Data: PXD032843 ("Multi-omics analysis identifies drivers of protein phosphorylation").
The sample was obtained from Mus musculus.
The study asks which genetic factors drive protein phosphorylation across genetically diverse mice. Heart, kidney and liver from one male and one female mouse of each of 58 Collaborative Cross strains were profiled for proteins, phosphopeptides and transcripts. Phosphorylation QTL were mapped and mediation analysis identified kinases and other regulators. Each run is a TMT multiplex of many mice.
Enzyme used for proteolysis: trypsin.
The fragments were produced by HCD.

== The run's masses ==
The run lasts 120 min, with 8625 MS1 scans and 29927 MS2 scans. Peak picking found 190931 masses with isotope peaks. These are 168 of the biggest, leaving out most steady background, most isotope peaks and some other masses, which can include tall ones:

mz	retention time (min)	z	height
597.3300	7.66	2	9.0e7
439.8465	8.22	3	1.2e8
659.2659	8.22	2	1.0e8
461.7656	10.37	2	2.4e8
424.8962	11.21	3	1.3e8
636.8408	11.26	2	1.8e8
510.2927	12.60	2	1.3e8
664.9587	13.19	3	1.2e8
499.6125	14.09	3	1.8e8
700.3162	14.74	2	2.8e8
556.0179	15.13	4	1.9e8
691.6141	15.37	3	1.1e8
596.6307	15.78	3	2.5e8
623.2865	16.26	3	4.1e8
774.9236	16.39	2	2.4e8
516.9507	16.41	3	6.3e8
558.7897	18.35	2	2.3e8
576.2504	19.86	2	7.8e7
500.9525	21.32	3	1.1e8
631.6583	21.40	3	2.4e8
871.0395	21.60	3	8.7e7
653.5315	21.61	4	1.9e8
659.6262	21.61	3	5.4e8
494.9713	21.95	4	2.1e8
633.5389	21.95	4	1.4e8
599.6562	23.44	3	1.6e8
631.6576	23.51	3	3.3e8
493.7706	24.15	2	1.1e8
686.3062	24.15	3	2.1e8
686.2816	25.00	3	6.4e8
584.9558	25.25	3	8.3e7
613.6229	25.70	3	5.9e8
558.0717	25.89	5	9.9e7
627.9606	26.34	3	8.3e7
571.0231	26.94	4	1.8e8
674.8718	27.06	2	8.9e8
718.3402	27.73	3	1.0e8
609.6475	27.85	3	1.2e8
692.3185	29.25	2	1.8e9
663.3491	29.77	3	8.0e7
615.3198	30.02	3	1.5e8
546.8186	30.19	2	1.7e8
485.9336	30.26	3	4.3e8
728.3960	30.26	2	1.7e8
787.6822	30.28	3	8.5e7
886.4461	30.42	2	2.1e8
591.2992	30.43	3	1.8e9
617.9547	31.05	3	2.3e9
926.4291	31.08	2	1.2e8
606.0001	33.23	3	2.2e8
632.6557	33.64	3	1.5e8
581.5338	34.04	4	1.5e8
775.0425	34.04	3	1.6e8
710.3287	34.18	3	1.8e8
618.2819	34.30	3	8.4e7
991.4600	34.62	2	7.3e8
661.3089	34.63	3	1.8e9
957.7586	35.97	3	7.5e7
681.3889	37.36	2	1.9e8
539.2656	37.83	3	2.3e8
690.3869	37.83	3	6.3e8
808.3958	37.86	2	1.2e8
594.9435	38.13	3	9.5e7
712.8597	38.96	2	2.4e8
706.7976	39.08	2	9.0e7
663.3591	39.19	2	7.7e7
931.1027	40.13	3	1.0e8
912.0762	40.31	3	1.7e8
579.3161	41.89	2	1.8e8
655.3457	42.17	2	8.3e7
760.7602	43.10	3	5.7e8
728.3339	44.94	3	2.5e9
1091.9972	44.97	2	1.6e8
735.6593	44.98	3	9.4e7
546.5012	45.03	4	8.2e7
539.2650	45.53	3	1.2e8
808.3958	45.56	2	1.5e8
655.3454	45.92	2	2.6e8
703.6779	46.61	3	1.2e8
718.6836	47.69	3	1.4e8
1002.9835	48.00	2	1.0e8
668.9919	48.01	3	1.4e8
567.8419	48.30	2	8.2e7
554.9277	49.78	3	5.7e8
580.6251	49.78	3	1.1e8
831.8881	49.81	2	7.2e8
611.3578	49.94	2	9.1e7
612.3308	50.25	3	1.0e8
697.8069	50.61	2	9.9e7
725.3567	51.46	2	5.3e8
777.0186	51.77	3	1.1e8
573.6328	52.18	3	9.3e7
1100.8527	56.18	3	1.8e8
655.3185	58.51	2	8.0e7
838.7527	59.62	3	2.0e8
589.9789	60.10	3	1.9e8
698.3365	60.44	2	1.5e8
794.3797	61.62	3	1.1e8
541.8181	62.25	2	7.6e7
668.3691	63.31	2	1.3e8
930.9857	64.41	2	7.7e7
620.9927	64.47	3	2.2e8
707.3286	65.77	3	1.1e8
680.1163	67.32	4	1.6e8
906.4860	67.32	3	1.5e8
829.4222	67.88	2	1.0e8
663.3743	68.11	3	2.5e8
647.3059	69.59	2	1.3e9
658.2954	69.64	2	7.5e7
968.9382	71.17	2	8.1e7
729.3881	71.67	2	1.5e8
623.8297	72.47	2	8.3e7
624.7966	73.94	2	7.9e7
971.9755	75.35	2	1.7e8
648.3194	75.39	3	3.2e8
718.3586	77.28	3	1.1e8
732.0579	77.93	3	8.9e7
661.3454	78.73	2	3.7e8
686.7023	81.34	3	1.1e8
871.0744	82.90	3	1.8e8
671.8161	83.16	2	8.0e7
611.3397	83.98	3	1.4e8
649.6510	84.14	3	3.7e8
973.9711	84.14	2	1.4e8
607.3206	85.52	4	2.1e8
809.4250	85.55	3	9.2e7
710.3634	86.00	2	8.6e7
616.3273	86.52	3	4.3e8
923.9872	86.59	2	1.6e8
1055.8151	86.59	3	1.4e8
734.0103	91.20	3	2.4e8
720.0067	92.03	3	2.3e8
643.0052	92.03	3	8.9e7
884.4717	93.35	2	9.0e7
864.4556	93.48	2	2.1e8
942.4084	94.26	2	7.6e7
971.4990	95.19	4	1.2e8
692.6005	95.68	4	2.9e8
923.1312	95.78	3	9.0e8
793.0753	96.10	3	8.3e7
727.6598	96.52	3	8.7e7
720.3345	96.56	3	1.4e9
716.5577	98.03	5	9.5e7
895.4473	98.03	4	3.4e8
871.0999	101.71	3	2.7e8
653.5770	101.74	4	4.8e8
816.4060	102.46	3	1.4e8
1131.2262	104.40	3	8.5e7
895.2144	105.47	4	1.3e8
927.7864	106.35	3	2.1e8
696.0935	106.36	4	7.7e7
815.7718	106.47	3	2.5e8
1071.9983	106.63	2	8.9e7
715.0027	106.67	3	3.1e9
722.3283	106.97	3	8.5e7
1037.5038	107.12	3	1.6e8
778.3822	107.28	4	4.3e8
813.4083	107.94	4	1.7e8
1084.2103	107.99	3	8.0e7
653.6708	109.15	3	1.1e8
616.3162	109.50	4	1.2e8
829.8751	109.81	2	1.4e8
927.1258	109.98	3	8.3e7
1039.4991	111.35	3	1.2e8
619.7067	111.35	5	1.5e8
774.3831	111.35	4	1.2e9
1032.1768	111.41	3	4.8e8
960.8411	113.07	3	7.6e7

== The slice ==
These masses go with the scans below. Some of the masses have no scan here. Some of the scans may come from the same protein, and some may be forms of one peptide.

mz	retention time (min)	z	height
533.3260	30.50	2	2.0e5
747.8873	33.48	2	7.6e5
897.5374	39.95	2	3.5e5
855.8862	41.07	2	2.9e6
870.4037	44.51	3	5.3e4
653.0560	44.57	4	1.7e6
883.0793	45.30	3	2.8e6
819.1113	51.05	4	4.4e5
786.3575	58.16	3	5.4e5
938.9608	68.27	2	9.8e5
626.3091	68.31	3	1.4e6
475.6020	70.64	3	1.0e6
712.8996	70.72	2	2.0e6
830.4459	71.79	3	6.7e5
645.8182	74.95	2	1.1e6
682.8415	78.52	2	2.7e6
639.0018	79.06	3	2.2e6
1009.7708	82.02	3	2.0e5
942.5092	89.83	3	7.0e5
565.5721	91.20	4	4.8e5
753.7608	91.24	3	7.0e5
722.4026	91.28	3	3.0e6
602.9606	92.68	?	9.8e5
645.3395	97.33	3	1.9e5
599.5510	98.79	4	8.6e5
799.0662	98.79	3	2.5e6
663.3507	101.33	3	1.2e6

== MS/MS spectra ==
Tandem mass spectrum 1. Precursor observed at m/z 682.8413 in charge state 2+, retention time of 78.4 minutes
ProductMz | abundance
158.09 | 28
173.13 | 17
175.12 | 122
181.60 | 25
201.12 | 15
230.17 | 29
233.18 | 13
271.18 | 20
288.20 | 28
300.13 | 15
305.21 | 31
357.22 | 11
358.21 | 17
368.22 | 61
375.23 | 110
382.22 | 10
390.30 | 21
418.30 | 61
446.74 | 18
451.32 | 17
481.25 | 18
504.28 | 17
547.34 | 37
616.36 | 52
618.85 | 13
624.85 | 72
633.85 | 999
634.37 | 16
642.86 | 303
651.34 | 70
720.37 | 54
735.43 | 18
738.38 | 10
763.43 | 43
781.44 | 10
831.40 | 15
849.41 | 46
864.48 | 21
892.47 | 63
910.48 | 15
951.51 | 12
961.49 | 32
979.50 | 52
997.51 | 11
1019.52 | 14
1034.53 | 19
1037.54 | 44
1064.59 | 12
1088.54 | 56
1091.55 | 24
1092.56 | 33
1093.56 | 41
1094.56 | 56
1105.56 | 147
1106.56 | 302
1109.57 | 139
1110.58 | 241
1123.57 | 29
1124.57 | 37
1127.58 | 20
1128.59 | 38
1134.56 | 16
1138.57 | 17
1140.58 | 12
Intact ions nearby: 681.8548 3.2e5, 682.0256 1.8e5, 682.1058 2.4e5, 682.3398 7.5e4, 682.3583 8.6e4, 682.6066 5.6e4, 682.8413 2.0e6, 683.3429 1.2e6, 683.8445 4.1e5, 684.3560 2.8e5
Rank 1: (+304.21)-LES(+79.97)FESLR
Confidence: very strong, 99%
Protein: Rho guanine nucleotide exchange factor 2 (Arhgef2, Q60875)
Marked peaks: 158.09 -> y1-17; 173.13 -> internal SL-28; 175.12 -> y1; 201.12 -> internal SL; 271.18 -> y2-17; 288.20 -> y2; 305.21 -> whole tag; 357.22 -> y3-18; 358.21 -> y3-17; 375.23 -> y3; 390.30 -> a1; 418.30 -> b1; 504.28 -> y4; 547.34 -> b2; 616.36 -> b3-98; 633.85 -> parent-98(2+); 651.34 -> y5; 720.37 -> y6-98; 763.43 -> b4-98; 849.41 -> y7-98; 892.47 -> b5-98; 979.50 -> b6-98

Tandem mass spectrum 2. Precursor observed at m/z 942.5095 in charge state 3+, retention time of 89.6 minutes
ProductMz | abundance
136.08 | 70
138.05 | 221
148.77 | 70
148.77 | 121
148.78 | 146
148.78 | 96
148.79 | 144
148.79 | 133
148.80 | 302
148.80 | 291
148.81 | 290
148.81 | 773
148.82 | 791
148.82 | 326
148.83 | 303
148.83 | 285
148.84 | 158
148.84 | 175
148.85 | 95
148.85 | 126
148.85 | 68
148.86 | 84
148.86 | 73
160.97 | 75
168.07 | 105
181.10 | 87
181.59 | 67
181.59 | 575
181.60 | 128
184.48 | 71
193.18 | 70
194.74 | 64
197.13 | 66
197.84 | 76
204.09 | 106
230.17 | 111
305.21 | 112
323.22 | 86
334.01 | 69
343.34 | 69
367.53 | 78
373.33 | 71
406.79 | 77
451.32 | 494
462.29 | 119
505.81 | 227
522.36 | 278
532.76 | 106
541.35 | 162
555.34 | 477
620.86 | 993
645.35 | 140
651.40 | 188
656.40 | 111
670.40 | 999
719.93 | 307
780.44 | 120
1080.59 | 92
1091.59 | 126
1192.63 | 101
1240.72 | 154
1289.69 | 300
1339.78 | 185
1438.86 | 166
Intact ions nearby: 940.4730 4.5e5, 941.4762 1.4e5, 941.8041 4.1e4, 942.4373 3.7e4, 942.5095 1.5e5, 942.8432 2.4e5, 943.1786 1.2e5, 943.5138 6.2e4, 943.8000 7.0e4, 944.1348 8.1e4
Rank 1: (+304.21)-K(+304.21)GESVMVVPTLS(+79.97)EEEAK(+304.21)
Confidence: strong, 95%
Protein: Peroxiredoxin-6 (Prdx6, O08709)
Marked peaks: 197.13 -> internal VP; 305.21 -> whole tag; 451.32 -> y1; 462.29 -> b3(2+); 505.81 -> b4(2+); 522.36 -> y2; 555.34 -> b5(2+); 620.86 -> b6(2+); 645.35 -> y9-98(2+); 651.40 -> y3; 670.40 -> b7(2+); 719.93 -> b8(2+); 780.44 -> y4; 1091.59 -> y7-98; 1192.63 -> y8-98; 1240.72 -> b6; 1289.69 -> y9-98; 1339.78 -> b7; 1438.86 -> b8

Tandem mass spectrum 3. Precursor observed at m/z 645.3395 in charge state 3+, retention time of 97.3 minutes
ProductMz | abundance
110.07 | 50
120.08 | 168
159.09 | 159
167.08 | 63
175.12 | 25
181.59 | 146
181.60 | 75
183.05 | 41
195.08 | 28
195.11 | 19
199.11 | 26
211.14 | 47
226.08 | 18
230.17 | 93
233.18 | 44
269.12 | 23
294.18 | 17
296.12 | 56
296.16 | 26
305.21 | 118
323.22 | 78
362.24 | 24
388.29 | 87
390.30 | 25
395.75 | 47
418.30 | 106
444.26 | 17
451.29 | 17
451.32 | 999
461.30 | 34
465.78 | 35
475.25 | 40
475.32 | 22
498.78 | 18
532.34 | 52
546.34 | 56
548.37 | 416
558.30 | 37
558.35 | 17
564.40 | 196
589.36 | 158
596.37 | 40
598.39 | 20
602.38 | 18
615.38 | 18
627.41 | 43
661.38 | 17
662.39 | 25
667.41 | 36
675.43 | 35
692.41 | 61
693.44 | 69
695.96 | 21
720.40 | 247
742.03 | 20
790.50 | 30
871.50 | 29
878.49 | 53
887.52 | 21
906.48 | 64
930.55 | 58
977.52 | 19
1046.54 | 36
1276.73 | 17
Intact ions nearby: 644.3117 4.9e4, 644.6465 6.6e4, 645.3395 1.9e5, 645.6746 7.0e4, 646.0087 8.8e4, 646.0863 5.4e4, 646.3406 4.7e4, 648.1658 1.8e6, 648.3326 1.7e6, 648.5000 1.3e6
Rank 1: (+304.21)-IGNMWAS(+79.97)PELK(+304.21)
Confidence: very strong, 99%
Protein: Protein transport protein Sec16A (Sec16a, E9QAT4)
Marked peaks: 159.09 -> Imm-W; 305.21 -> whole tag; 390.30 -> a1; 395.75 -> y4(2+); 418.30 -> b1; 451.32 -> y1; 465.78 -> y6-98(2+); 475.32 -> b2; 564.40 -> y2; 589.36 -> b3; 675.43 -> y3-18; 692.41 -> a4; 693.44 -> y3; 720.40 -> b4; 790.50 -> y4; 878.49 -> a5; 906.48 -> b5; 930.55 -> y6-98; 977.52 -> b6; 1046.54 -> b7-98

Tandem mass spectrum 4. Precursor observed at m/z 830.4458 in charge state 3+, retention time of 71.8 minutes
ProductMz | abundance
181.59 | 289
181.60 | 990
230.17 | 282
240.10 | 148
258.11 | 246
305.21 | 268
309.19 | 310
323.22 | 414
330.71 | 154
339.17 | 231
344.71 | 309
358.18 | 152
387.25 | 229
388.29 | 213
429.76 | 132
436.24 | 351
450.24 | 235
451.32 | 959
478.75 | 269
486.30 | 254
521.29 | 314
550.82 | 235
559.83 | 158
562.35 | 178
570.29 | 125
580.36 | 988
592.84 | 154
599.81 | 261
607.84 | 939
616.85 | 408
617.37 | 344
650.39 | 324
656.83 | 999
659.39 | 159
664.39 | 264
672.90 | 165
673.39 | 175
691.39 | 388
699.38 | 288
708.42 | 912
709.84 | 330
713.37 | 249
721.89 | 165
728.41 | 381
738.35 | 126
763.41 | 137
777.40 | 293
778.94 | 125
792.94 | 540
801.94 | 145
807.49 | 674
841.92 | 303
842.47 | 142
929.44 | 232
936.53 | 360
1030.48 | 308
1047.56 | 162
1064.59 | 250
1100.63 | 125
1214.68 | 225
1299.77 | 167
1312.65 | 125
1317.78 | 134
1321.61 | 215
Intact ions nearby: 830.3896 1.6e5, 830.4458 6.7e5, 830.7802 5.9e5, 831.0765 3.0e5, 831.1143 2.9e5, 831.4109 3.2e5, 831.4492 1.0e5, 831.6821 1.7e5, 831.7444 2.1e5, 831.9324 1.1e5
Rank 1: (+304.21)-RSS(+79.97)AIGIENIQEVQEK(+304.21)
Confidence: moderate, 65%
Lower-ranked matches: (+304.21)-RS(+79.97)SAIGIENIQEVQEK(+304.21) - very weak, 35%
The peaks do not settle the modification site.
Protein: Rap1 GTPase-activating protein 1 (Rap1gap, A2ALS5)
Marked peaks (top candidate): 240.10 -> internal QE-18; 258.11 -> internal QE; 305.21 -> whole tag; 309.19 -> b3-98(2+); 344.71 -> b4-98(2+); 358.18 -> b3(2+); 429.76 -> b6-98(2+); 450.24 -> b5(2+); 451.32 -> y1; 478.75 -> b6(2+); 486.30 -> b7-98(2+); 550.82 -> b8-98(2+); 562.35 -> y2-18; 580.36 -> y2; 599.81 -> b8(2+); 607.84 -> b9-98(2+); 617.37 -> b3-98; 656.83 -> b9(2+); 664.39 -> b10-98(2+); 691.39 -> y3-17; 708.42 -> y3; 713.37 -> b10(2+); 728.41 -> b11-98(2+); 777.40 -> b11(2+); 792.94 -> b12-98(2+); 807.49 -> y4; 841.92 -> b12(2+); 842.47 -> b13-98(2+); 936.53 -> y5; 1047.56 -> y6-17; 1064.59 -> y6; 1100.63 -> b8-98; 1214.68 -> b9-98; 1312.65 -> b9

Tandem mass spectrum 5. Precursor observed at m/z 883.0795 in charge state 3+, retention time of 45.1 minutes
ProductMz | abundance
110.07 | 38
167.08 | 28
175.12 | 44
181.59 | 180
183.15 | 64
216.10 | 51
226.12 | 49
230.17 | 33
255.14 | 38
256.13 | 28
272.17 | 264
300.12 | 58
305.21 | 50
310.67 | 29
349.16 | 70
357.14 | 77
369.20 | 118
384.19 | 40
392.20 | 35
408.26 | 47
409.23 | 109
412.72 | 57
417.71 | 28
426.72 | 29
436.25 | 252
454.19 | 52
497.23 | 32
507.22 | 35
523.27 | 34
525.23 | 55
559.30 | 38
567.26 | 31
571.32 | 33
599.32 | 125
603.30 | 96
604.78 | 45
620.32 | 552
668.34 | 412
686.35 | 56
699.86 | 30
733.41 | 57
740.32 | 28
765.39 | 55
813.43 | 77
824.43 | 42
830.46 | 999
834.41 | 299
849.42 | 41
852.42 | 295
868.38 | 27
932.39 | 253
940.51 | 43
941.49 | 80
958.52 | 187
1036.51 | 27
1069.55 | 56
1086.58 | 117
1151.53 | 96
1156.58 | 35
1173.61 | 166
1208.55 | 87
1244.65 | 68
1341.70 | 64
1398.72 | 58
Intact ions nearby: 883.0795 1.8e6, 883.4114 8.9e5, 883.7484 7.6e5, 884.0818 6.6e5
Rank 1: (+304.21)-MYS(+79.97)PSPSDGPASQQPLPNHPR
Confidence: moderate, 75%
Lower-ranked matches: (+304.21)-MYSPS(+79.97)PSDGPASQQPLPNHPR - very weak, 20%
The peaks do not settle the modification site.
Protein: Protein transport protein Sec16A (Sec16a, E9QAT4)
Marked peaks (top candidate): 110.07 -> Imm-H; 175.12 -> y1; 216.10 -> internal SQ; 226.12 -> internal QP; 255.14 -> y2-17; 256.13 -> internal PAS; 272.17 -> y2; 300.12 -> internal PSD; 305.21 -> whole tag; 310.67 -> y5(2+); 349.16 -> internal PNH; 357.14 -> internal PSDG; 384.19 -> internal PASQ; 392.20 -> y3-17; 408.26 -> a1; 409.23 -> y3; 436.25 -> b1; 454.19 -> internal PSDGP; 523.27 -> y4; 525.23 -> internal PSDGPA; 559.30 -> internal PLPNH; 571.32 -> a2; 599.32 -> b2; 603.30 -> y5-17; 620.32 -> y5; 668.34 -> b3-98; 699.86 -> y13(2+); 733.41 -> y6; 765.39 -> b4-98; 813.43 -> y7-17; 830.46 -> y7; 849.42 -> y16(2+); 852.42 -> b5-98; 932.39 -> b5-18; 941.49 -> y8-17; 958.52 -> y8; 1036.51 -> b7-98; 1069.55 -> y9-17; 1086.58 -> y9; 1151.53 -> b8-98; 1156.58 -> y10-17; 1173.61 -> y10; 1208.55 -> b9-98; 1244.65 -> y11; 1341.70 -> y12; 1398.72 -> y13

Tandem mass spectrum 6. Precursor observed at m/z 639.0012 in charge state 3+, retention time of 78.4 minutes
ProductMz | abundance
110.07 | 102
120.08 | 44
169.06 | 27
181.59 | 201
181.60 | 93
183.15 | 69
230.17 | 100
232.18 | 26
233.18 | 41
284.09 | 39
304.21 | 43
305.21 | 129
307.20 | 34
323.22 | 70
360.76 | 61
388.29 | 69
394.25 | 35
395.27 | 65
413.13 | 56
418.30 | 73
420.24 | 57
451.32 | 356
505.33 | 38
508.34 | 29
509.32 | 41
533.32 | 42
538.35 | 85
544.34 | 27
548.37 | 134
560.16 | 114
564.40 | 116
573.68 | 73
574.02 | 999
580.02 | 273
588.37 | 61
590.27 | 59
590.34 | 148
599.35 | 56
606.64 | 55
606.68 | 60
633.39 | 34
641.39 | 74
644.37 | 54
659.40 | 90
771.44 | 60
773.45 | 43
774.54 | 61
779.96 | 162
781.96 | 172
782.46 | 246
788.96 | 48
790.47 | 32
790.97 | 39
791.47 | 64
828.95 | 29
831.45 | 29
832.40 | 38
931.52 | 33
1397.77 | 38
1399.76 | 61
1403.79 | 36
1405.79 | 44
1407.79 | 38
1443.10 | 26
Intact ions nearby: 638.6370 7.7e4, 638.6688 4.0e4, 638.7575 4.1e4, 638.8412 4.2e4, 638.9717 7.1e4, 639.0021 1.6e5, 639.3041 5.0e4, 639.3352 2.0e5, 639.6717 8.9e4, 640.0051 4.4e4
Rank 1: no peptide assigned

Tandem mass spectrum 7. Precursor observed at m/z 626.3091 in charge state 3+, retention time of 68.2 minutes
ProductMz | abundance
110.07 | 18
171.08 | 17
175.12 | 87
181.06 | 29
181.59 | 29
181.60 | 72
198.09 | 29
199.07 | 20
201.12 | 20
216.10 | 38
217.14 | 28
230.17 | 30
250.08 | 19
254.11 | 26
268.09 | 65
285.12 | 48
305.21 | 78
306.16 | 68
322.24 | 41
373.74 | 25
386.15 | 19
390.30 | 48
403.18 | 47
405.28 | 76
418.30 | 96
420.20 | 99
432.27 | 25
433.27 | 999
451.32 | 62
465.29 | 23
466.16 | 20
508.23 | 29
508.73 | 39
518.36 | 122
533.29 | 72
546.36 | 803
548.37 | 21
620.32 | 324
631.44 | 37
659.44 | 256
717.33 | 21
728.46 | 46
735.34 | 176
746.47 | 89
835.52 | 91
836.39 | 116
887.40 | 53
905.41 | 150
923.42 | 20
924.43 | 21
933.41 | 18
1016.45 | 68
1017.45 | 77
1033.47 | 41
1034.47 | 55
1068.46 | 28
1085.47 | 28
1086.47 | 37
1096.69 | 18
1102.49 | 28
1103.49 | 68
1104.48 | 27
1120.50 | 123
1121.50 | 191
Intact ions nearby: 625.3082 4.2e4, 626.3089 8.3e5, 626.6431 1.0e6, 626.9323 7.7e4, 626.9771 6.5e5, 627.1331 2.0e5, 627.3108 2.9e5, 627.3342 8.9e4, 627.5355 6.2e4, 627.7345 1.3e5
Rank 1: (+304.21)-QILSQS(+79.97)TDSLNMR
Confidence: strong, 95%
Protein: Rho guanine nucleotide exchange factor 2 (Arhgef2, Q60875)
Marked peaks: 175.12 -> y1; 198.09 -> internal SQ-18; 201.12 -> internal LS; 216.10 -> internal SQ; 305.21 -> whole tag; 306.16 -> y2; 403.18 -> y3-17; 405.28 -> a1; 420.20 -> y3; 433.27 -> b1; 518.36 -> a2; 533.29 -> y4; 546.36 -> b2; 620.32 -> y5; 631.44 -> a3; 659.44 -> b3; 717.33 -> y6-18; 728.46 -> b4-18; 735.34 -> y6; 746.47 -> b4; 836.39 -> y7; 905.41 -> y8-98; 1033.47 -> y9-98; 1120.50 -> y10-98

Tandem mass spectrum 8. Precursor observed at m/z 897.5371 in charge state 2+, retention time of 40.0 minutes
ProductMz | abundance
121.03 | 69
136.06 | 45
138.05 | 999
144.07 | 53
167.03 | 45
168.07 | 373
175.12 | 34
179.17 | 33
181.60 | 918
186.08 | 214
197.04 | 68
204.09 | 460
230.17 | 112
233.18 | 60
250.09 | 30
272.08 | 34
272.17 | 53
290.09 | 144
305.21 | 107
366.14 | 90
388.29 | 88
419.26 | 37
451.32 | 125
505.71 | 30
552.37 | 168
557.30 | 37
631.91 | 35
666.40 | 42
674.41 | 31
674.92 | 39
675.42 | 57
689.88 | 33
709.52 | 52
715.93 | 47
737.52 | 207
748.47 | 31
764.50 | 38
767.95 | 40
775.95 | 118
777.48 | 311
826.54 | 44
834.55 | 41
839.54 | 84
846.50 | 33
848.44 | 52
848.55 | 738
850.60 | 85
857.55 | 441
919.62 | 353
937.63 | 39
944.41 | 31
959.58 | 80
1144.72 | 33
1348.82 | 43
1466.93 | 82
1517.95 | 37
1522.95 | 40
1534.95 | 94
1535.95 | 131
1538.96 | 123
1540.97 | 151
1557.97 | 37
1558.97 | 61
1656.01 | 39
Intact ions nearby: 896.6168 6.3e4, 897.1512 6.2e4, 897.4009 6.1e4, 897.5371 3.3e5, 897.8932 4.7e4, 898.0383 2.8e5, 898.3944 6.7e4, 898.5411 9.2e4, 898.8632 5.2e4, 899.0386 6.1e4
Rank 1: (+304.21)-K(+304.21)LS(+79.97)QTPK(+304.21)
Confidence: weak, 40%
Lower-ranked matches: (+304.21)-K(+304.21)LSQT(+79.97)PK(+304.21) - very weak, 5%
The peaks do not settle the modification site.
Protein: DDB1- and CUL4-associated factor 1 (Dcaf1, Q80TR8), if the peptide is right
Marked peaks (top candidate): 305.21 -> whole tag; 451.32 -> y1; 709.52 -> a1; 737.52 -> b1; 777.48 -> y4; 846.50 -> y5-98; 848.55 -> parent-98(2+); 850.60 -> b2; 919.62 -> b3-98; 959.58 -> y6-98

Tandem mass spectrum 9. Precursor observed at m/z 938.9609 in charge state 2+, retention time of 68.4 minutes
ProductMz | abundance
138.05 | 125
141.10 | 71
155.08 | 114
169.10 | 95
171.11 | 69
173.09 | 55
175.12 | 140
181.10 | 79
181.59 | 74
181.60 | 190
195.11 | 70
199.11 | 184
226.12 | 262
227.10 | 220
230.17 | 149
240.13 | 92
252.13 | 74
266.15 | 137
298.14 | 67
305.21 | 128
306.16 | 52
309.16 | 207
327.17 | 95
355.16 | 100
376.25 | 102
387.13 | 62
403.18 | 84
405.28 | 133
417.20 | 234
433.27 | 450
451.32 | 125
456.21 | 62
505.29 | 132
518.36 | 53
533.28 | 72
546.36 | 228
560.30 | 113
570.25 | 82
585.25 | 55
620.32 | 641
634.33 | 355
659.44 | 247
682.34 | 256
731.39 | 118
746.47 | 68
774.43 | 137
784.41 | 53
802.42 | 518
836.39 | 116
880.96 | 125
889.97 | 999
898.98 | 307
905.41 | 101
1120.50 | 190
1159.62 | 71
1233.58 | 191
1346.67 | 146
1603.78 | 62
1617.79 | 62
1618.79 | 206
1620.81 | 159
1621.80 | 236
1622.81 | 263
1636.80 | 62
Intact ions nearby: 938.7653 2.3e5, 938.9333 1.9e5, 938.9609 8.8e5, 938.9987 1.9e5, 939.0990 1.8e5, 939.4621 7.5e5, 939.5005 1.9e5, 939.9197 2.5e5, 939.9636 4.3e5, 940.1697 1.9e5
The same neutral mass as scan 7, at another charge and at about the same time. Recurring here: scan 7's b2, b3, b4, y1, y2, y4, y5 and y7.
Rank 1: (+304.21)-QILSQS(+79.97)TDSLNMR
Confidence: very strong, 98%
Protein: Rho guanine nucleotide exchange factor 2 (Arhgef2, Q60875)
Marked peaks: 175.12 -> y1; 305.21 -> whole tag; 306.16 -> y2; 403.18 -> y3-17; 405.28 -> a1; 417.20 -> internal TDSL; 433.27 -> b1; 518.36 -> a2; 533.28 -> y4; 546.36 -> b2; 620.32 -> y5; 659.44 -> b3; 746.47 -> b4; 836.39 -> y7; 889.97 -> parent-98(2+); 905.41 -> y8-98; 1120.50 -> y10-98; 1159.62 -> b8-98; 1233.58 -> y11-98; 1346.67 -> y12-98

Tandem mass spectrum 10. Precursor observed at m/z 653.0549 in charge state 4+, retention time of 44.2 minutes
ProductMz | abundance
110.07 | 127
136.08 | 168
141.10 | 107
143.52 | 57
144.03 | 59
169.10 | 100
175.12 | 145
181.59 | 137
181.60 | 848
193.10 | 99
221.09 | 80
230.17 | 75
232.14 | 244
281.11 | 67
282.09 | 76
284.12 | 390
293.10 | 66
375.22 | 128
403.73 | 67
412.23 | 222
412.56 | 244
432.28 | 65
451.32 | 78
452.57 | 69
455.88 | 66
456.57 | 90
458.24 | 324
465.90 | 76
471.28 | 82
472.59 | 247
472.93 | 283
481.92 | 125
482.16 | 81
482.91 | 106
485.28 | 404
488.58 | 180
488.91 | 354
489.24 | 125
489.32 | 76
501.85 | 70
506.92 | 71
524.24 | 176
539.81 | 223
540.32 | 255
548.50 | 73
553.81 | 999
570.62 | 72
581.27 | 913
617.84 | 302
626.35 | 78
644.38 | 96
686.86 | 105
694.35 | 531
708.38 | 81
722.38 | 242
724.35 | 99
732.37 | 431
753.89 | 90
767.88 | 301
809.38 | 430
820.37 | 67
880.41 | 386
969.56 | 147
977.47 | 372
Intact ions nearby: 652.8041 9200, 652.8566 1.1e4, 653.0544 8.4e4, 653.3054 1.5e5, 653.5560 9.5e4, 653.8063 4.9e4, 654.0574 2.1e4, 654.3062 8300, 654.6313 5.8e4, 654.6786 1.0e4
Rank 1: (+304.21)-RPWPQHQC(+57.02)S(+79.97)APADLGYEGR
Confidence: very strong, 99%
Protein: Protein phosphatase 1E (Ppm1e, Q80TL0)
Marked peaks: 110.07 -> Imm-H; 136.08 -> Imm-Y; 141.10 -> internal AP-28; 169.10 -> internal AP; 175.12 -> y1; 193.10 -> internal GY-28; 221.09 -> internal GY; 232.14 -> y2; 284.12 -> internal PAD; 412.23 -> b7(3+); 412.56 -> b7(3+) isotope; 485.28 -> b5(2+); 489.24 -> y9(2+); 524.24 -> y4; 553.81 -> b6(2+); 581.27 -> y5; 617.84 -> b7(2+); 694.35 -> y6; 732.37 -> b9-98(2+); 767.88 -> b10-98(2+); 809.38 -> y7; 880.41 -> y8; 969.56 -> b5; 977.47 -> y9

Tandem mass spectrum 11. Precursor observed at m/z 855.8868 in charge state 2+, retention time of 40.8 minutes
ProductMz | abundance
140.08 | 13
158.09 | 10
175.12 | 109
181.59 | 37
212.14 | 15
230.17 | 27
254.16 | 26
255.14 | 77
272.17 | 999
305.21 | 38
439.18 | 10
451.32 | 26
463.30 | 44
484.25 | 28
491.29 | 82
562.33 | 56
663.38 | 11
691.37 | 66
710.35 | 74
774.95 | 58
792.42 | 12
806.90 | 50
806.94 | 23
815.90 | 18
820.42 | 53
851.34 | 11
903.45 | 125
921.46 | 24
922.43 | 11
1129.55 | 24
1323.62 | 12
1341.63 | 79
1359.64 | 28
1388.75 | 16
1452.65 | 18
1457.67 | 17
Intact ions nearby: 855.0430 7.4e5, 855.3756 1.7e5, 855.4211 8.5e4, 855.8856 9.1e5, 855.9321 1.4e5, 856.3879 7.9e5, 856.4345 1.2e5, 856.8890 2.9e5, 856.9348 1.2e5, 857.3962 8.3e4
Rank 1: (+304.21)-WAEET(+79.97)PEPDPR
Confidence: very strong, 99%
Protein: Leucine-rich repeat-containing protein 10 (Lrrc10, Q8K3W2)
Marked peaks: 158.09 -> y1-17; 175.12 -> y1; 254.16 -> y2-18; 255.14 -> y2-17; 272.17 -> y2; 305.21 -> whole tag; 439.18 -> internal PEPD; 463.30 -> a1; 484.25 -> y4; 491.29 -> b1; 562.33 -> b2; 663.38 -> a3; 691.37 -> b3; 710.35 -> y6; 792.42 -> a4; 806.90 -> parent-98(2+); 820.42 -> b4; 903.45 -> b5-98; 922.43 -> y8-98; 1129.55 -> b7-98; 1341.63 -> b9-98

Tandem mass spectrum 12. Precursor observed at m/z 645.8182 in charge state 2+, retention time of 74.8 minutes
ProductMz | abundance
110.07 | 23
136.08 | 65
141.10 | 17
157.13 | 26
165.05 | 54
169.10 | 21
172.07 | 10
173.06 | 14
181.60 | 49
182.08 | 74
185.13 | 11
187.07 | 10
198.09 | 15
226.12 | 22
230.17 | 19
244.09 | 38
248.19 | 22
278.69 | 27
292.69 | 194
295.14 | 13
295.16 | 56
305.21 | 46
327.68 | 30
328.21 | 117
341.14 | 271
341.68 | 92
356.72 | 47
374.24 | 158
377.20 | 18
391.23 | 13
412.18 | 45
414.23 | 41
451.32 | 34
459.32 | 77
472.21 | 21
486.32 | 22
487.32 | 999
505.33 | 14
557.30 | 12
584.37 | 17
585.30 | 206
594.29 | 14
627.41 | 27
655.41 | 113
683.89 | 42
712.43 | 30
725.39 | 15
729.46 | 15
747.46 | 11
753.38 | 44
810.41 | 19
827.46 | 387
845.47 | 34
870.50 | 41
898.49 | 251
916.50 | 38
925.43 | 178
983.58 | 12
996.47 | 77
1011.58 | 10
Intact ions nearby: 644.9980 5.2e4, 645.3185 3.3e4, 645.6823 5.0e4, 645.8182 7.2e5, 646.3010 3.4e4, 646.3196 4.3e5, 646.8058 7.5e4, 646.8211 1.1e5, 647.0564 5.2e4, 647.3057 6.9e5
Rank 1: (+304.21)-S(+79.97)LPAGDALY
Confidence: very strong, 99%
Protein: Rho guanine nucleotide exchange factor 2 (Arhgef2, Q60875)
Marked peaks: 136.08 -> Imm-Y; 141.10 -> internal PA-28; 157.13 -> internal AL-28; 169.10 -> internal PA; 173.06 -> internal GD; 182.08 -> y1; 185.13 -> internal AL; 187.07 -> internal DA; 226.12 -> internal PAG; 244.09 -> internal AGD; 295.16 -> y2; 305.21 -> whole tag; 341.14 -> internal PAGD; 412.18 -> internal PAGDA; 472.21 -> b1; 487.32 -> b2-98; 557.30 -> a2; 584.37 -> b3-98; 585.30 -> b2; 655.41 -> b4-98; 712.43 -> b5-98; 725.39 -> a4; 753.38 -> b4; 810.41 -> b5; 827.46 -> b6-98; 898.49 -> b7-98; 925.43 -> b6; 996.47 -> b7; 1011.58 -> b8-98

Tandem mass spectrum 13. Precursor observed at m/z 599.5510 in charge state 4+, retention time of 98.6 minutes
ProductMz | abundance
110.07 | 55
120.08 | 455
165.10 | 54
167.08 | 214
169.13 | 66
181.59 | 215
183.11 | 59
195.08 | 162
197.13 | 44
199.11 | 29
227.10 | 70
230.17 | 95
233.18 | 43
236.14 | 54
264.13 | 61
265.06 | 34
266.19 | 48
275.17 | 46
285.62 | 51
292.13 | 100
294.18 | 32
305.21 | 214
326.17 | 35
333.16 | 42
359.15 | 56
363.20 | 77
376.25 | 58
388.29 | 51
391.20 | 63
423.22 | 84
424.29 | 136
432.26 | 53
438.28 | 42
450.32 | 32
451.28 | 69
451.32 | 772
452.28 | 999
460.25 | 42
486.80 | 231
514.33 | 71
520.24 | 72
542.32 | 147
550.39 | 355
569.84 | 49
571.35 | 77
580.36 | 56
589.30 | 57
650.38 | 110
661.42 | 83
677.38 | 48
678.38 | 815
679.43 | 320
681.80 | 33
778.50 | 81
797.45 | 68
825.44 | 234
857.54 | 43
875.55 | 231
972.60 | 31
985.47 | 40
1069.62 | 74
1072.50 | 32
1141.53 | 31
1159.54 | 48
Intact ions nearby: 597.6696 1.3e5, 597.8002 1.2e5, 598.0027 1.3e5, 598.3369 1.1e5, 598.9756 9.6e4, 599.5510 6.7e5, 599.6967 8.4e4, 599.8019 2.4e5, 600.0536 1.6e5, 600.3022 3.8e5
Rank 1: (+304.21)-FPEFC(+57.02)SSPS(+79.97)PPVEVK(+304.21)
Confidence: strong, 95%
Protein: Integrator complex subunit 3 (Ints3, Q7TPD0)
Marked peaks: 120.08 -> Imm-F; 169.13 -> internal PV-28; 197.13 -> internal PV; 199.11 -> internal PE-28; 227.10 -> internal PE; 265.06 -> internal PS(+79.97); 294.18 -> internal PPV; 305.21 -> whole tag; 326.17 -> internal PVE; 423.22 -> internal PPVE; 424.29 -> a1; 438.28 -> y5(2+); 451.32 -> y1; 452.28 -> b1; 486.80 -> y6(2+); 550.39 -> y2; 569.84 -> y8-98(2+); 650.38 -> a3; 661.42 -> y3-18; 678.38 -> b3; 679.43 -> y3; 778.50 -> y4; 797.45 -> a4; 825.44 -> b4; 857.54 -> y5-18; 875.55 -> y5; 972.60 -> y6; 985.47 -> b5; 1072.50 -> b6; 1141.53 -> b7-18; 1159.54 -> b7

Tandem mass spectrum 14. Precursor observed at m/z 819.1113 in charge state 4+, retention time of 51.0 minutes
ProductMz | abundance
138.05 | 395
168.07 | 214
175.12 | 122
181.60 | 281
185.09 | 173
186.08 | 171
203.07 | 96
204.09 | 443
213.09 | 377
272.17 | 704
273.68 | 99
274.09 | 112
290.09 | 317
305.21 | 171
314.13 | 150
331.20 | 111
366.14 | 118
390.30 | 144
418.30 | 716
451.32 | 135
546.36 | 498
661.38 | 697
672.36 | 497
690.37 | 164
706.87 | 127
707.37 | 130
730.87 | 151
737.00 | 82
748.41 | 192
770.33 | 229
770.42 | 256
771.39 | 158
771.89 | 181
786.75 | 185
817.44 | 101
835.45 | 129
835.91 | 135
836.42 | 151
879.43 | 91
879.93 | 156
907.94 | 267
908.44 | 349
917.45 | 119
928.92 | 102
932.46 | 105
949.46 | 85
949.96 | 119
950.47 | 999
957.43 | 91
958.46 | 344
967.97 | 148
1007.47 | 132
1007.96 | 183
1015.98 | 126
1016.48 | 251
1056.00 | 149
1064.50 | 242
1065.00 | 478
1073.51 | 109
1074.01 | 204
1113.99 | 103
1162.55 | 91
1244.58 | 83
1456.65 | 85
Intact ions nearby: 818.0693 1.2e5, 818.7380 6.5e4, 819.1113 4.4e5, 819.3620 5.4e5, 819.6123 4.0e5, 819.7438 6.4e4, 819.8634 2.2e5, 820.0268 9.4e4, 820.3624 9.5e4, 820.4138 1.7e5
Rank 1: (+304.21)-LQDSSDPDTGSEEEVSSRLS(+79.97)PPHS(+79.97)PR
Confidence: weak, 60%
Lower-ranked matches: (+304.21)-LQDSSDPDTGSEEEVSS(+79.97)RLSPPHS(+79.97)PR - very weak, 10%; (+304.21)-LQDSSDPDTGSEEEVS(+79.97)SRLSPPHS(+79.97)PR - very weak, 5%; (+304.21)-LQDSSDPDTGS(+79.97)EEEVSSRLSPPHS(+79.97)PR - very weak, 5%
The peaks do not settle the modification site.
Protein: Rho guanine nucleotide exchange factor 2 (Arhgef2, Q60875)
Marked peaks (top candidate): 175.12 -> y1; 272.17 -> y2; 305.21 -> whole tag; 314.13 -> internal PDT; 390.30 -> a1; 418.30 -> b1; 546.36 -> b2; 661.38 -> b3; 672.36 -> y6-98; 748.41 -> b4; 770.33 -> y6; 817.44 -> b5-18; 835.45 -> b5; 932.46 -> b6-18; 950.47 -> b6; 1162.55 -> b8

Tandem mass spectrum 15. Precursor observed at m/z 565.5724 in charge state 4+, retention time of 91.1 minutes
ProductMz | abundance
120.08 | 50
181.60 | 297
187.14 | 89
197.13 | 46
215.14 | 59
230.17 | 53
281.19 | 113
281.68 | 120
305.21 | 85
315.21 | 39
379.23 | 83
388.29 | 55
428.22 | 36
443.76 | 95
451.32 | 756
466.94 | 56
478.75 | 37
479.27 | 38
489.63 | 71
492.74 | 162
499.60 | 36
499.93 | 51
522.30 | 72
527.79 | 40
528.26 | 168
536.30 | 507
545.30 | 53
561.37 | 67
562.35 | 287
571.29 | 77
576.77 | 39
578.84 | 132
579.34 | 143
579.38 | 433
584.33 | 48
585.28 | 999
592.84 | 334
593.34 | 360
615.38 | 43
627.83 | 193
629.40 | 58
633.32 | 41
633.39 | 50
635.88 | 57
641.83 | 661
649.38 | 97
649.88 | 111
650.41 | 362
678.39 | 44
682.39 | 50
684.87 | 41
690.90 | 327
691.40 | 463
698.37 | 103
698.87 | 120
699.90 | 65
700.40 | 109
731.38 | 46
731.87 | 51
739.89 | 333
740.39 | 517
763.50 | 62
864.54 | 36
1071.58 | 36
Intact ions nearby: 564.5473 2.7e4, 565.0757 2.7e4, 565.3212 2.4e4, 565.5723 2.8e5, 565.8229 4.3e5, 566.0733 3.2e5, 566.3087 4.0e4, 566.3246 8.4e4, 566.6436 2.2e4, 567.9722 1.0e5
Rank 1: (+304.21)-RVS(+79.97)QEANLLTLAQK(+304.21)
Confidence: very strong, 99%
Protein: Mitotic deacetylase associated SANT domain protein (Mideas, E9Q2I4)
Marked peaks: 187.14 -> internal LT-28; 197.13 -> internal LT-18; 215.14 -> internal LT; 281.68 -> y2-17(2+); 305.21 -> whole tag; 315.21 -> b3-98(2+); 379.23 -> b4-98(2+); 428.22 -> b4(2+); 443.76 -> b5-98(2+); 451.32 -> y1; 479.27 -> b6-98(2+); 492.74 -> b5(2+); 528.26 -> b6(2+); 536.30 -> b7-98(2+); 561.37 -> y2-18; 562.35 -> y2-17; 576.77 -> b7-17(2+); 579.38 -> y2; 585.28 -> b7(2+); 592.84 -> b8-98(2+); 593.34 -> b8-98(2+) isotope; 629.40 -> b3-98; 633.32 -> b8-17(2+); 633.39 -> y3-17; 641.83 -> b8(2+); 649.38 -> b9-98(2+); 649.88 -> b9-98(2+) isotope; 650.41 -> y3; 698.37 -> b9(2+); 698.87 -> b9(2+) isotope; 699.90 -> b10-98(2+); 700.40 -> b10-98(2+) isotope; 739.89 -> b10-18(2+); 740.39 -> b10-18(2+) isotope; 763.50 -> y4; 864.54 -> y5; 1071.58 -> b7-98

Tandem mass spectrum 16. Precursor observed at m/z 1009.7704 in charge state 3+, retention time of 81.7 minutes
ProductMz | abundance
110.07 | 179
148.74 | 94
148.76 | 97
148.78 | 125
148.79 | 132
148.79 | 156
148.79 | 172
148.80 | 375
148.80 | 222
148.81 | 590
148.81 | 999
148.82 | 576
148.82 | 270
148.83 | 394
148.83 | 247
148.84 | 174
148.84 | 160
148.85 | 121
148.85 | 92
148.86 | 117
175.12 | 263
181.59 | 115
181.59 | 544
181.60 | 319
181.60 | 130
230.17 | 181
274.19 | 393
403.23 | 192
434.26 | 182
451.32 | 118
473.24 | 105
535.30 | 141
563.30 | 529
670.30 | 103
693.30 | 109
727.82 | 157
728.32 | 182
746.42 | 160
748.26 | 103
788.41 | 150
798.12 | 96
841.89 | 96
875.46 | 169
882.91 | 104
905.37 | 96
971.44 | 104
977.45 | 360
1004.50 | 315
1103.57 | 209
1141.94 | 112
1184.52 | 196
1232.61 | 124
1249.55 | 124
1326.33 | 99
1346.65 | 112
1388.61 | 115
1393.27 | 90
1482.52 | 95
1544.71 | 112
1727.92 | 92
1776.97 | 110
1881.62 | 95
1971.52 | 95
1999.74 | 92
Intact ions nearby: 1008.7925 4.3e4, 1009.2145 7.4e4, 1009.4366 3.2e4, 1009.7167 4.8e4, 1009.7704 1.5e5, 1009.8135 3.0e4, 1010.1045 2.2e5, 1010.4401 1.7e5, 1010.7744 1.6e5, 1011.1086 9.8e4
Rank 1: (+304.21)-EEPQGC(+57.02)AGDHS(+79.97)ENEVEEMVIEVR
Confidence: very strong, 99%
Protein: Speckle targeted PIP5K1A-regulated poly(A) polymerase (Tut1, Q8R3F9)
Marked peaks: 110.07 -> Imm-H; 175.12 -> y1; 274.19 -> y2; 403.23 -> y3; 434.26 -> b1; 473.24 -> internal EMVI; 535.30 -> a2; 563.30 -> b2; 693.30 -> b10(2+); 727.82 -> b11-98(2+); 728.32 -> b11-98(2+) isotope; 746.42 -> y6; 788.41 -> b4; 875.46 -> y7; 1004.50 -> y8; 1103.57 -> y9; 1232.61 -> y10; 1346.65 -> y11; 1544.71 -> y13-98

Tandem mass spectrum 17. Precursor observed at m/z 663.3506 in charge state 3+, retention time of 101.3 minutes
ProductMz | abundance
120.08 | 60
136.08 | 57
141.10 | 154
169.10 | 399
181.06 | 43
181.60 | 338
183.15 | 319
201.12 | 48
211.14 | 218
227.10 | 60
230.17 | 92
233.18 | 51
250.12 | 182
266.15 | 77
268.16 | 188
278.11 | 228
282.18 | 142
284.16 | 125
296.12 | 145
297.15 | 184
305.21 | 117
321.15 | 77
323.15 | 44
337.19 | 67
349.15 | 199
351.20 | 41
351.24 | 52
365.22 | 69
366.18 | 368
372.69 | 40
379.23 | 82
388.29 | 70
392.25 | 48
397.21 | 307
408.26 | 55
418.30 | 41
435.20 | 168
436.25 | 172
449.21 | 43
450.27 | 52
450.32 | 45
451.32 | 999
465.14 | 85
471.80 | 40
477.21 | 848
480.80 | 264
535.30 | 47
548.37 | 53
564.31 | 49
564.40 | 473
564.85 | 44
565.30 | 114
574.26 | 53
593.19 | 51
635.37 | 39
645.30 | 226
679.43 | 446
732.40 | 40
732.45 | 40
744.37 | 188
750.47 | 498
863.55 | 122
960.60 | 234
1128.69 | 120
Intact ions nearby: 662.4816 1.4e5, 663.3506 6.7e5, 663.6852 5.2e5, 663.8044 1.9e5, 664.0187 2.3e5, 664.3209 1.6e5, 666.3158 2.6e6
Rank 1: (+42.01)-SS(+79.97)PAQPAVPAPLADLK(+304.21)
Confidence: strong, 90%
Lower-ranked matches: (+42.01)-S(+79.97)SPAQPAVPAPLADLK(+304.21) - very weak, 5%
The peaks do not settle the modification site.
Protein: Aldehyde dehydrogenase 1A1 (Aldh1a1, P24549)
Marked peaks (top candidate): 266.15 -> internal PAP; 268.16 -> internal PAV; 282.18 -> internal APL; 296.12 -> b3-98; 297.15 -> internal PAQ; 305.21 -> whole tag; 365.22 -> internal PAVP; 379.23 -> internal PAPL; 397.21 -> internal PLAD; 436.25 -> internal PAVPA; 450.27 -> internal PAPLA; 451.32 -> y1; 465.14 -> b4; 471.80 -> y6-18(2+); 480.80 -> y6(2+); 564.31 -> internal PAQPAV; 564.40 -> y2; 564.85 -> y8(2+); 565.30 -> internal PAPLAD; 593.19 -> b5; 679.43 -> y3; 732.45 -> y4-18; 750.47 -> y4; 863.55 -> y5; 960.60 -> y6; 1128.69 -> y8

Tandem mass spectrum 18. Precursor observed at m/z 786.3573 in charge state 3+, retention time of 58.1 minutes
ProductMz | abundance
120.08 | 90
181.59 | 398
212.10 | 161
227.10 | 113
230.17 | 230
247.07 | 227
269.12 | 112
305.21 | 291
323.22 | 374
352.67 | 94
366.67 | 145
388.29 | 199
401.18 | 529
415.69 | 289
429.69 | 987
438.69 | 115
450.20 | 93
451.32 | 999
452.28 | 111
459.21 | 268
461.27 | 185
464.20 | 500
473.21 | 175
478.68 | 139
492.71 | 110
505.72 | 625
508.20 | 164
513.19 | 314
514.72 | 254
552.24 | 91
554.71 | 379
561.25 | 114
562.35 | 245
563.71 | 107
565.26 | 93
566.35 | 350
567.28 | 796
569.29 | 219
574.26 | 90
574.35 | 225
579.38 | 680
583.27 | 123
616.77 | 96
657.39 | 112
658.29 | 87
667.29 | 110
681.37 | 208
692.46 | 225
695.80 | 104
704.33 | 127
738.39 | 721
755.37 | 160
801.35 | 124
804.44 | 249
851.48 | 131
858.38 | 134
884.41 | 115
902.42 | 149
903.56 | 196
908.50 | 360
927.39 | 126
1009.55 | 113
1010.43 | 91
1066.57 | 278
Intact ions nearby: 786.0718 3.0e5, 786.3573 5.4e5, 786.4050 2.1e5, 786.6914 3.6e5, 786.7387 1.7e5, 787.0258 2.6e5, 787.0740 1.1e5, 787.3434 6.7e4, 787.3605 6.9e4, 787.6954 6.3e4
Rank 1: no peptide assigned

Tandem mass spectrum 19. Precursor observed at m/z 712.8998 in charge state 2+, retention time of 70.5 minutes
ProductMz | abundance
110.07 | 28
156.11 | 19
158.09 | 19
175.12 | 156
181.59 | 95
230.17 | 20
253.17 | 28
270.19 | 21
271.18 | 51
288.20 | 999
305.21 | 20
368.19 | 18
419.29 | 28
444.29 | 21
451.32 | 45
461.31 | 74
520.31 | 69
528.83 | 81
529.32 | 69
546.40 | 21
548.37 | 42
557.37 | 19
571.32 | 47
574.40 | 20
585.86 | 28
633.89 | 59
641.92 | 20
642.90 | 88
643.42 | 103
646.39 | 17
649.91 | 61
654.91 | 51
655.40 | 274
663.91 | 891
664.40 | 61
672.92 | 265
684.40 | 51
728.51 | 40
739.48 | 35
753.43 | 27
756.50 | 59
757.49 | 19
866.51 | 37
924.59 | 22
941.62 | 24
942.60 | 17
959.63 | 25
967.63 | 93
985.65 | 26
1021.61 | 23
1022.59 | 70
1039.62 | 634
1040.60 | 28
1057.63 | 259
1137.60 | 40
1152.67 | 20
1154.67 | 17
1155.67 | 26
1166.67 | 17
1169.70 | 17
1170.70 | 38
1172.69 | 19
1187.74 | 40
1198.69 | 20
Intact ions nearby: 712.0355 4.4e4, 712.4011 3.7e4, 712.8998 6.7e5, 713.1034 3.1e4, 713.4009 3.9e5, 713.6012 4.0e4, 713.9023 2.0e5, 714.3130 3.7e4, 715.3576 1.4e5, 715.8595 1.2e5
Rank 1: (+304.21)-RLS(+79.97)LPADIR
Confidence: very strong, 99%
Protein: Cyclin-dependent kinase 17 (Cdk17, Q8K0D0) (or a close relative)
Marked peaks: 158.09 -> y1-17; 175.12 -> y1; 270.19 -> y2-18; 271.18 -> y2-17; 288.20 -> y2; 305.21 -> whole tag; 461.31 -> b1; 520.31 -> b7-98(2+); 546.40 -> a2; 557.37 -> b2-17; 571.32 -> y5; 574.40 -> b2; 643.42 -> b3-98; 663.91 -> parent-98(2+); 684.40 -> y6; 753.43 -> y7-98; 756.50 -> b4-98; 866.51 -> y8-98; 924.59 -> b6-98; 1039.62 -> b7-98; 1137.60 -> b7

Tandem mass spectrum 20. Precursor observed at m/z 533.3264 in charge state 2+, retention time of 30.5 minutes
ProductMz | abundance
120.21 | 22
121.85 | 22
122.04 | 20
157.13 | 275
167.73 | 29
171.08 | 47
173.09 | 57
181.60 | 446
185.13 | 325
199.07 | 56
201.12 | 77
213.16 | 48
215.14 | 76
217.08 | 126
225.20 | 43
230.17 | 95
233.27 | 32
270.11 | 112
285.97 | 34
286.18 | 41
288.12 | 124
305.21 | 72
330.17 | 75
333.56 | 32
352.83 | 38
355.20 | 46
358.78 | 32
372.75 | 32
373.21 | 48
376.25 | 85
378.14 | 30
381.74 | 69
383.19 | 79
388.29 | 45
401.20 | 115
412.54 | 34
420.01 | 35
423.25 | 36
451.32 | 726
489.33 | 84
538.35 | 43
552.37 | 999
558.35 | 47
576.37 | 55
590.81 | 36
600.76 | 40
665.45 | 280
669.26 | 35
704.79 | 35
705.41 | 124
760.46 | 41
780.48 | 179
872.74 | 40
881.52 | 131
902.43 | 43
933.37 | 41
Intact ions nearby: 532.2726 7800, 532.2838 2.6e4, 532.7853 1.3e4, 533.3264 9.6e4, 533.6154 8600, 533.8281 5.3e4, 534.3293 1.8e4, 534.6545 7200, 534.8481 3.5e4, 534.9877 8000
Rank 1: none found

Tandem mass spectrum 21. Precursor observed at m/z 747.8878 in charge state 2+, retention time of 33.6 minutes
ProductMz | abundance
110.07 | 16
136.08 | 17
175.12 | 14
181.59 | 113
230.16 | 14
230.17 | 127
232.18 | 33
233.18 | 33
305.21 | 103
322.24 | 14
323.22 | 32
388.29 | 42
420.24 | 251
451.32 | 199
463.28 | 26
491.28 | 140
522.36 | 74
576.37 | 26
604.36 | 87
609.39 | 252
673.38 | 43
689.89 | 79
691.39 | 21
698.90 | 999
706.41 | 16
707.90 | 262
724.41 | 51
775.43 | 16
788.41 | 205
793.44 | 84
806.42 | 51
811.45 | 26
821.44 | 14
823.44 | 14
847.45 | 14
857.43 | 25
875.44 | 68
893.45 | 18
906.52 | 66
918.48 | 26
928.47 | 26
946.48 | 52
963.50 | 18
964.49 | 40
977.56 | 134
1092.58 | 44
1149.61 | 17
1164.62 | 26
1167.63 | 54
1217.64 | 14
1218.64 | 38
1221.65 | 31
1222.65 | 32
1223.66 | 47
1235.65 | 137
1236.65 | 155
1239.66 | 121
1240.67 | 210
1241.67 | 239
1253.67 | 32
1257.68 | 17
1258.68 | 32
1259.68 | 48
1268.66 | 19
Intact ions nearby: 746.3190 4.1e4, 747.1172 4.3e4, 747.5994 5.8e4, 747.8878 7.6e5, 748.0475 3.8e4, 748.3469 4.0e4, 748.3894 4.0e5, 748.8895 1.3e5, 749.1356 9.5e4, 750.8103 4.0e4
Rank 1: (+304.21)-DALS(+79.97)DSAK(+304.21)
Confidence: strong, 95%
Protein: Golgb1 protein (Golgb1, B2RWW2)
Marked peaks: 305.21 -> whole tag; 420.24 -> b1; 451.32 -> y1; 463.28 -> a2; 491.28 -> b2; 522.36 -> y2; 576.37 -> a3; 604.36 -> b3; 609.39 -> y3; 673.38 -> b4-98; 698.90 -> parent-98(2+); 706.41 -> y4-18; 724.41 -> y4; 788.41 -> b5-98; 793.44 -> y5-98; 875.44 -> b6-98; 906.52 -> y6-98; 946.48 -> b7-98; 977.56 -> y7-98

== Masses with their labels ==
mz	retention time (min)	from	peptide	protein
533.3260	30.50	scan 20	not assigned	-
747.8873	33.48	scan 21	(+304.21)-DALS(+79.97)DSAK(+304.21)	Golgb1
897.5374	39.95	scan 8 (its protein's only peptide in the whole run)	(+304.21)-K(+304.21)LS(+79.97)QTPK(+304.21) (only a guess)	Dcaf1, if the peptide is right (rests on one peptide)
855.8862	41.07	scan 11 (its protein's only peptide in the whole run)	(+304.21)-WAEET(+79.97)PEPDPR	Lrrc10 (rests on one peptide)
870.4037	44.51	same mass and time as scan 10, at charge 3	(+304.21)-RPWPQHQC(+57.02)S(+79.97)APADLGYEGR	Ppm1e
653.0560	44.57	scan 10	(+304.21)-RPWPQHQC(+57.02)S(+79.97)APADLGYEGR	Ppm1e
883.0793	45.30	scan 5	(+304.21)-MYS(+79.97)PSPSDGPASQQPLPNHPR (site uncertain)	Sec16a
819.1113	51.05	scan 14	(+304.21)-LQDSSDPDTGSEEEVSSRLS(+79.97)PPHS(+79.97)PR (site uncertain)	Arhgef2
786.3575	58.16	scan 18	not assigned	-
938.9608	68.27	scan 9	(+304.21)-QILSQS(+79.97)TDSLNMR	Arhgef2
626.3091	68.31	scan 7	(+304.21)-QILSQS(+79.97)TDSLNMR	Arhgef2
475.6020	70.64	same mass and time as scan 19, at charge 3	(+304.21)-RLS(+79.97)LPADIR	Cdk17 (or a close relative)
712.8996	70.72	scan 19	(+304.21)-RLS(+79.97)LPADIR	Cdk17 (or a close relative)
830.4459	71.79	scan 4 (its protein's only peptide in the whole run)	(+304.21)-RSS(+79.97)AIGIENIQEVQEK(+304.21) (site uncertain)	Rap1gap (rests on one peptide)
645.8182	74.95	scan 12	(+304.21)-S(+79.97)LPAGDALY	Arhgef2
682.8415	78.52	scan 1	(+304.21)-LES(+79.97)FESLR	Arhgef2
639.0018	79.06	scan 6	not assigned	-
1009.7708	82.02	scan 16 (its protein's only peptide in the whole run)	(+304.21)-EEPQGC(+57.02)AGDHS(+79.97)ENEVEEMVIEVR	Tut1 (rests on one peptide)
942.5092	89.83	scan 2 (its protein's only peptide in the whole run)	(+304.21)-K(+304.21)GESVMVVPTLS(+79.97)EEEAK(+304.21)	Prdx6 (rests on one peptide)
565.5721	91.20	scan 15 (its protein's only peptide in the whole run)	(+304.21)-RVS(+79.97)QEANLLTLAQK(+304.21)	Mideas (rests on one peptide)
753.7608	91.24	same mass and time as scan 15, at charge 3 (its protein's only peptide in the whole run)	(+304.21)-RVS(+79.97)QEANLLTLAQK(+304.21)	Mideas (rests on one peptide)
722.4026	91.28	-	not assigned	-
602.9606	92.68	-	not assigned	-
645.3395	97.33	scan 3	(+304.21)-IGNMWAS(+79.97)PELK(+304.21)	Sec16a
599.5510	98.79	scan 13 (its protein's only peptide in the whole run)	(+304.21)-FPEFC(+57.02)SSPS(+79.97)PPVEVK(+304.21)	Ints3 (rests on one peptide)
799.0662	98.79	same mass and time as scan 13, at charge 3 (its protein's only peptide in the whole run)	(+304.21)-FPEFC(+57.02)SSPS(+79.97)PPVEVK(+304.21)	Ints3 (rests on one peptide)
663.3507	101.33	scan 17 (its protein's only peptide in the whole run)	(+42.01)-SS(+79.97)PAQPAVPAPLADLK(+304.21) (site uncertain)	Aldh1a1 (rests on one peptide)

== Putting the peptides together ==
- Scans 1, 7, 9, 12 and 14: 4 peptides of Rho guanine nucleotide exchange factor 2 (Arhgef2, Q60875). These scans cover residues 169-181, 644-651, 885-893 and 936-961 of its 985 residues.
- Scans 3 and 5: 2 peptides of Protein transport protein Sec16A (Sec16a, E9QAT4). These scans cover residues 305-315 and 1026-1046 of its 2357 residues.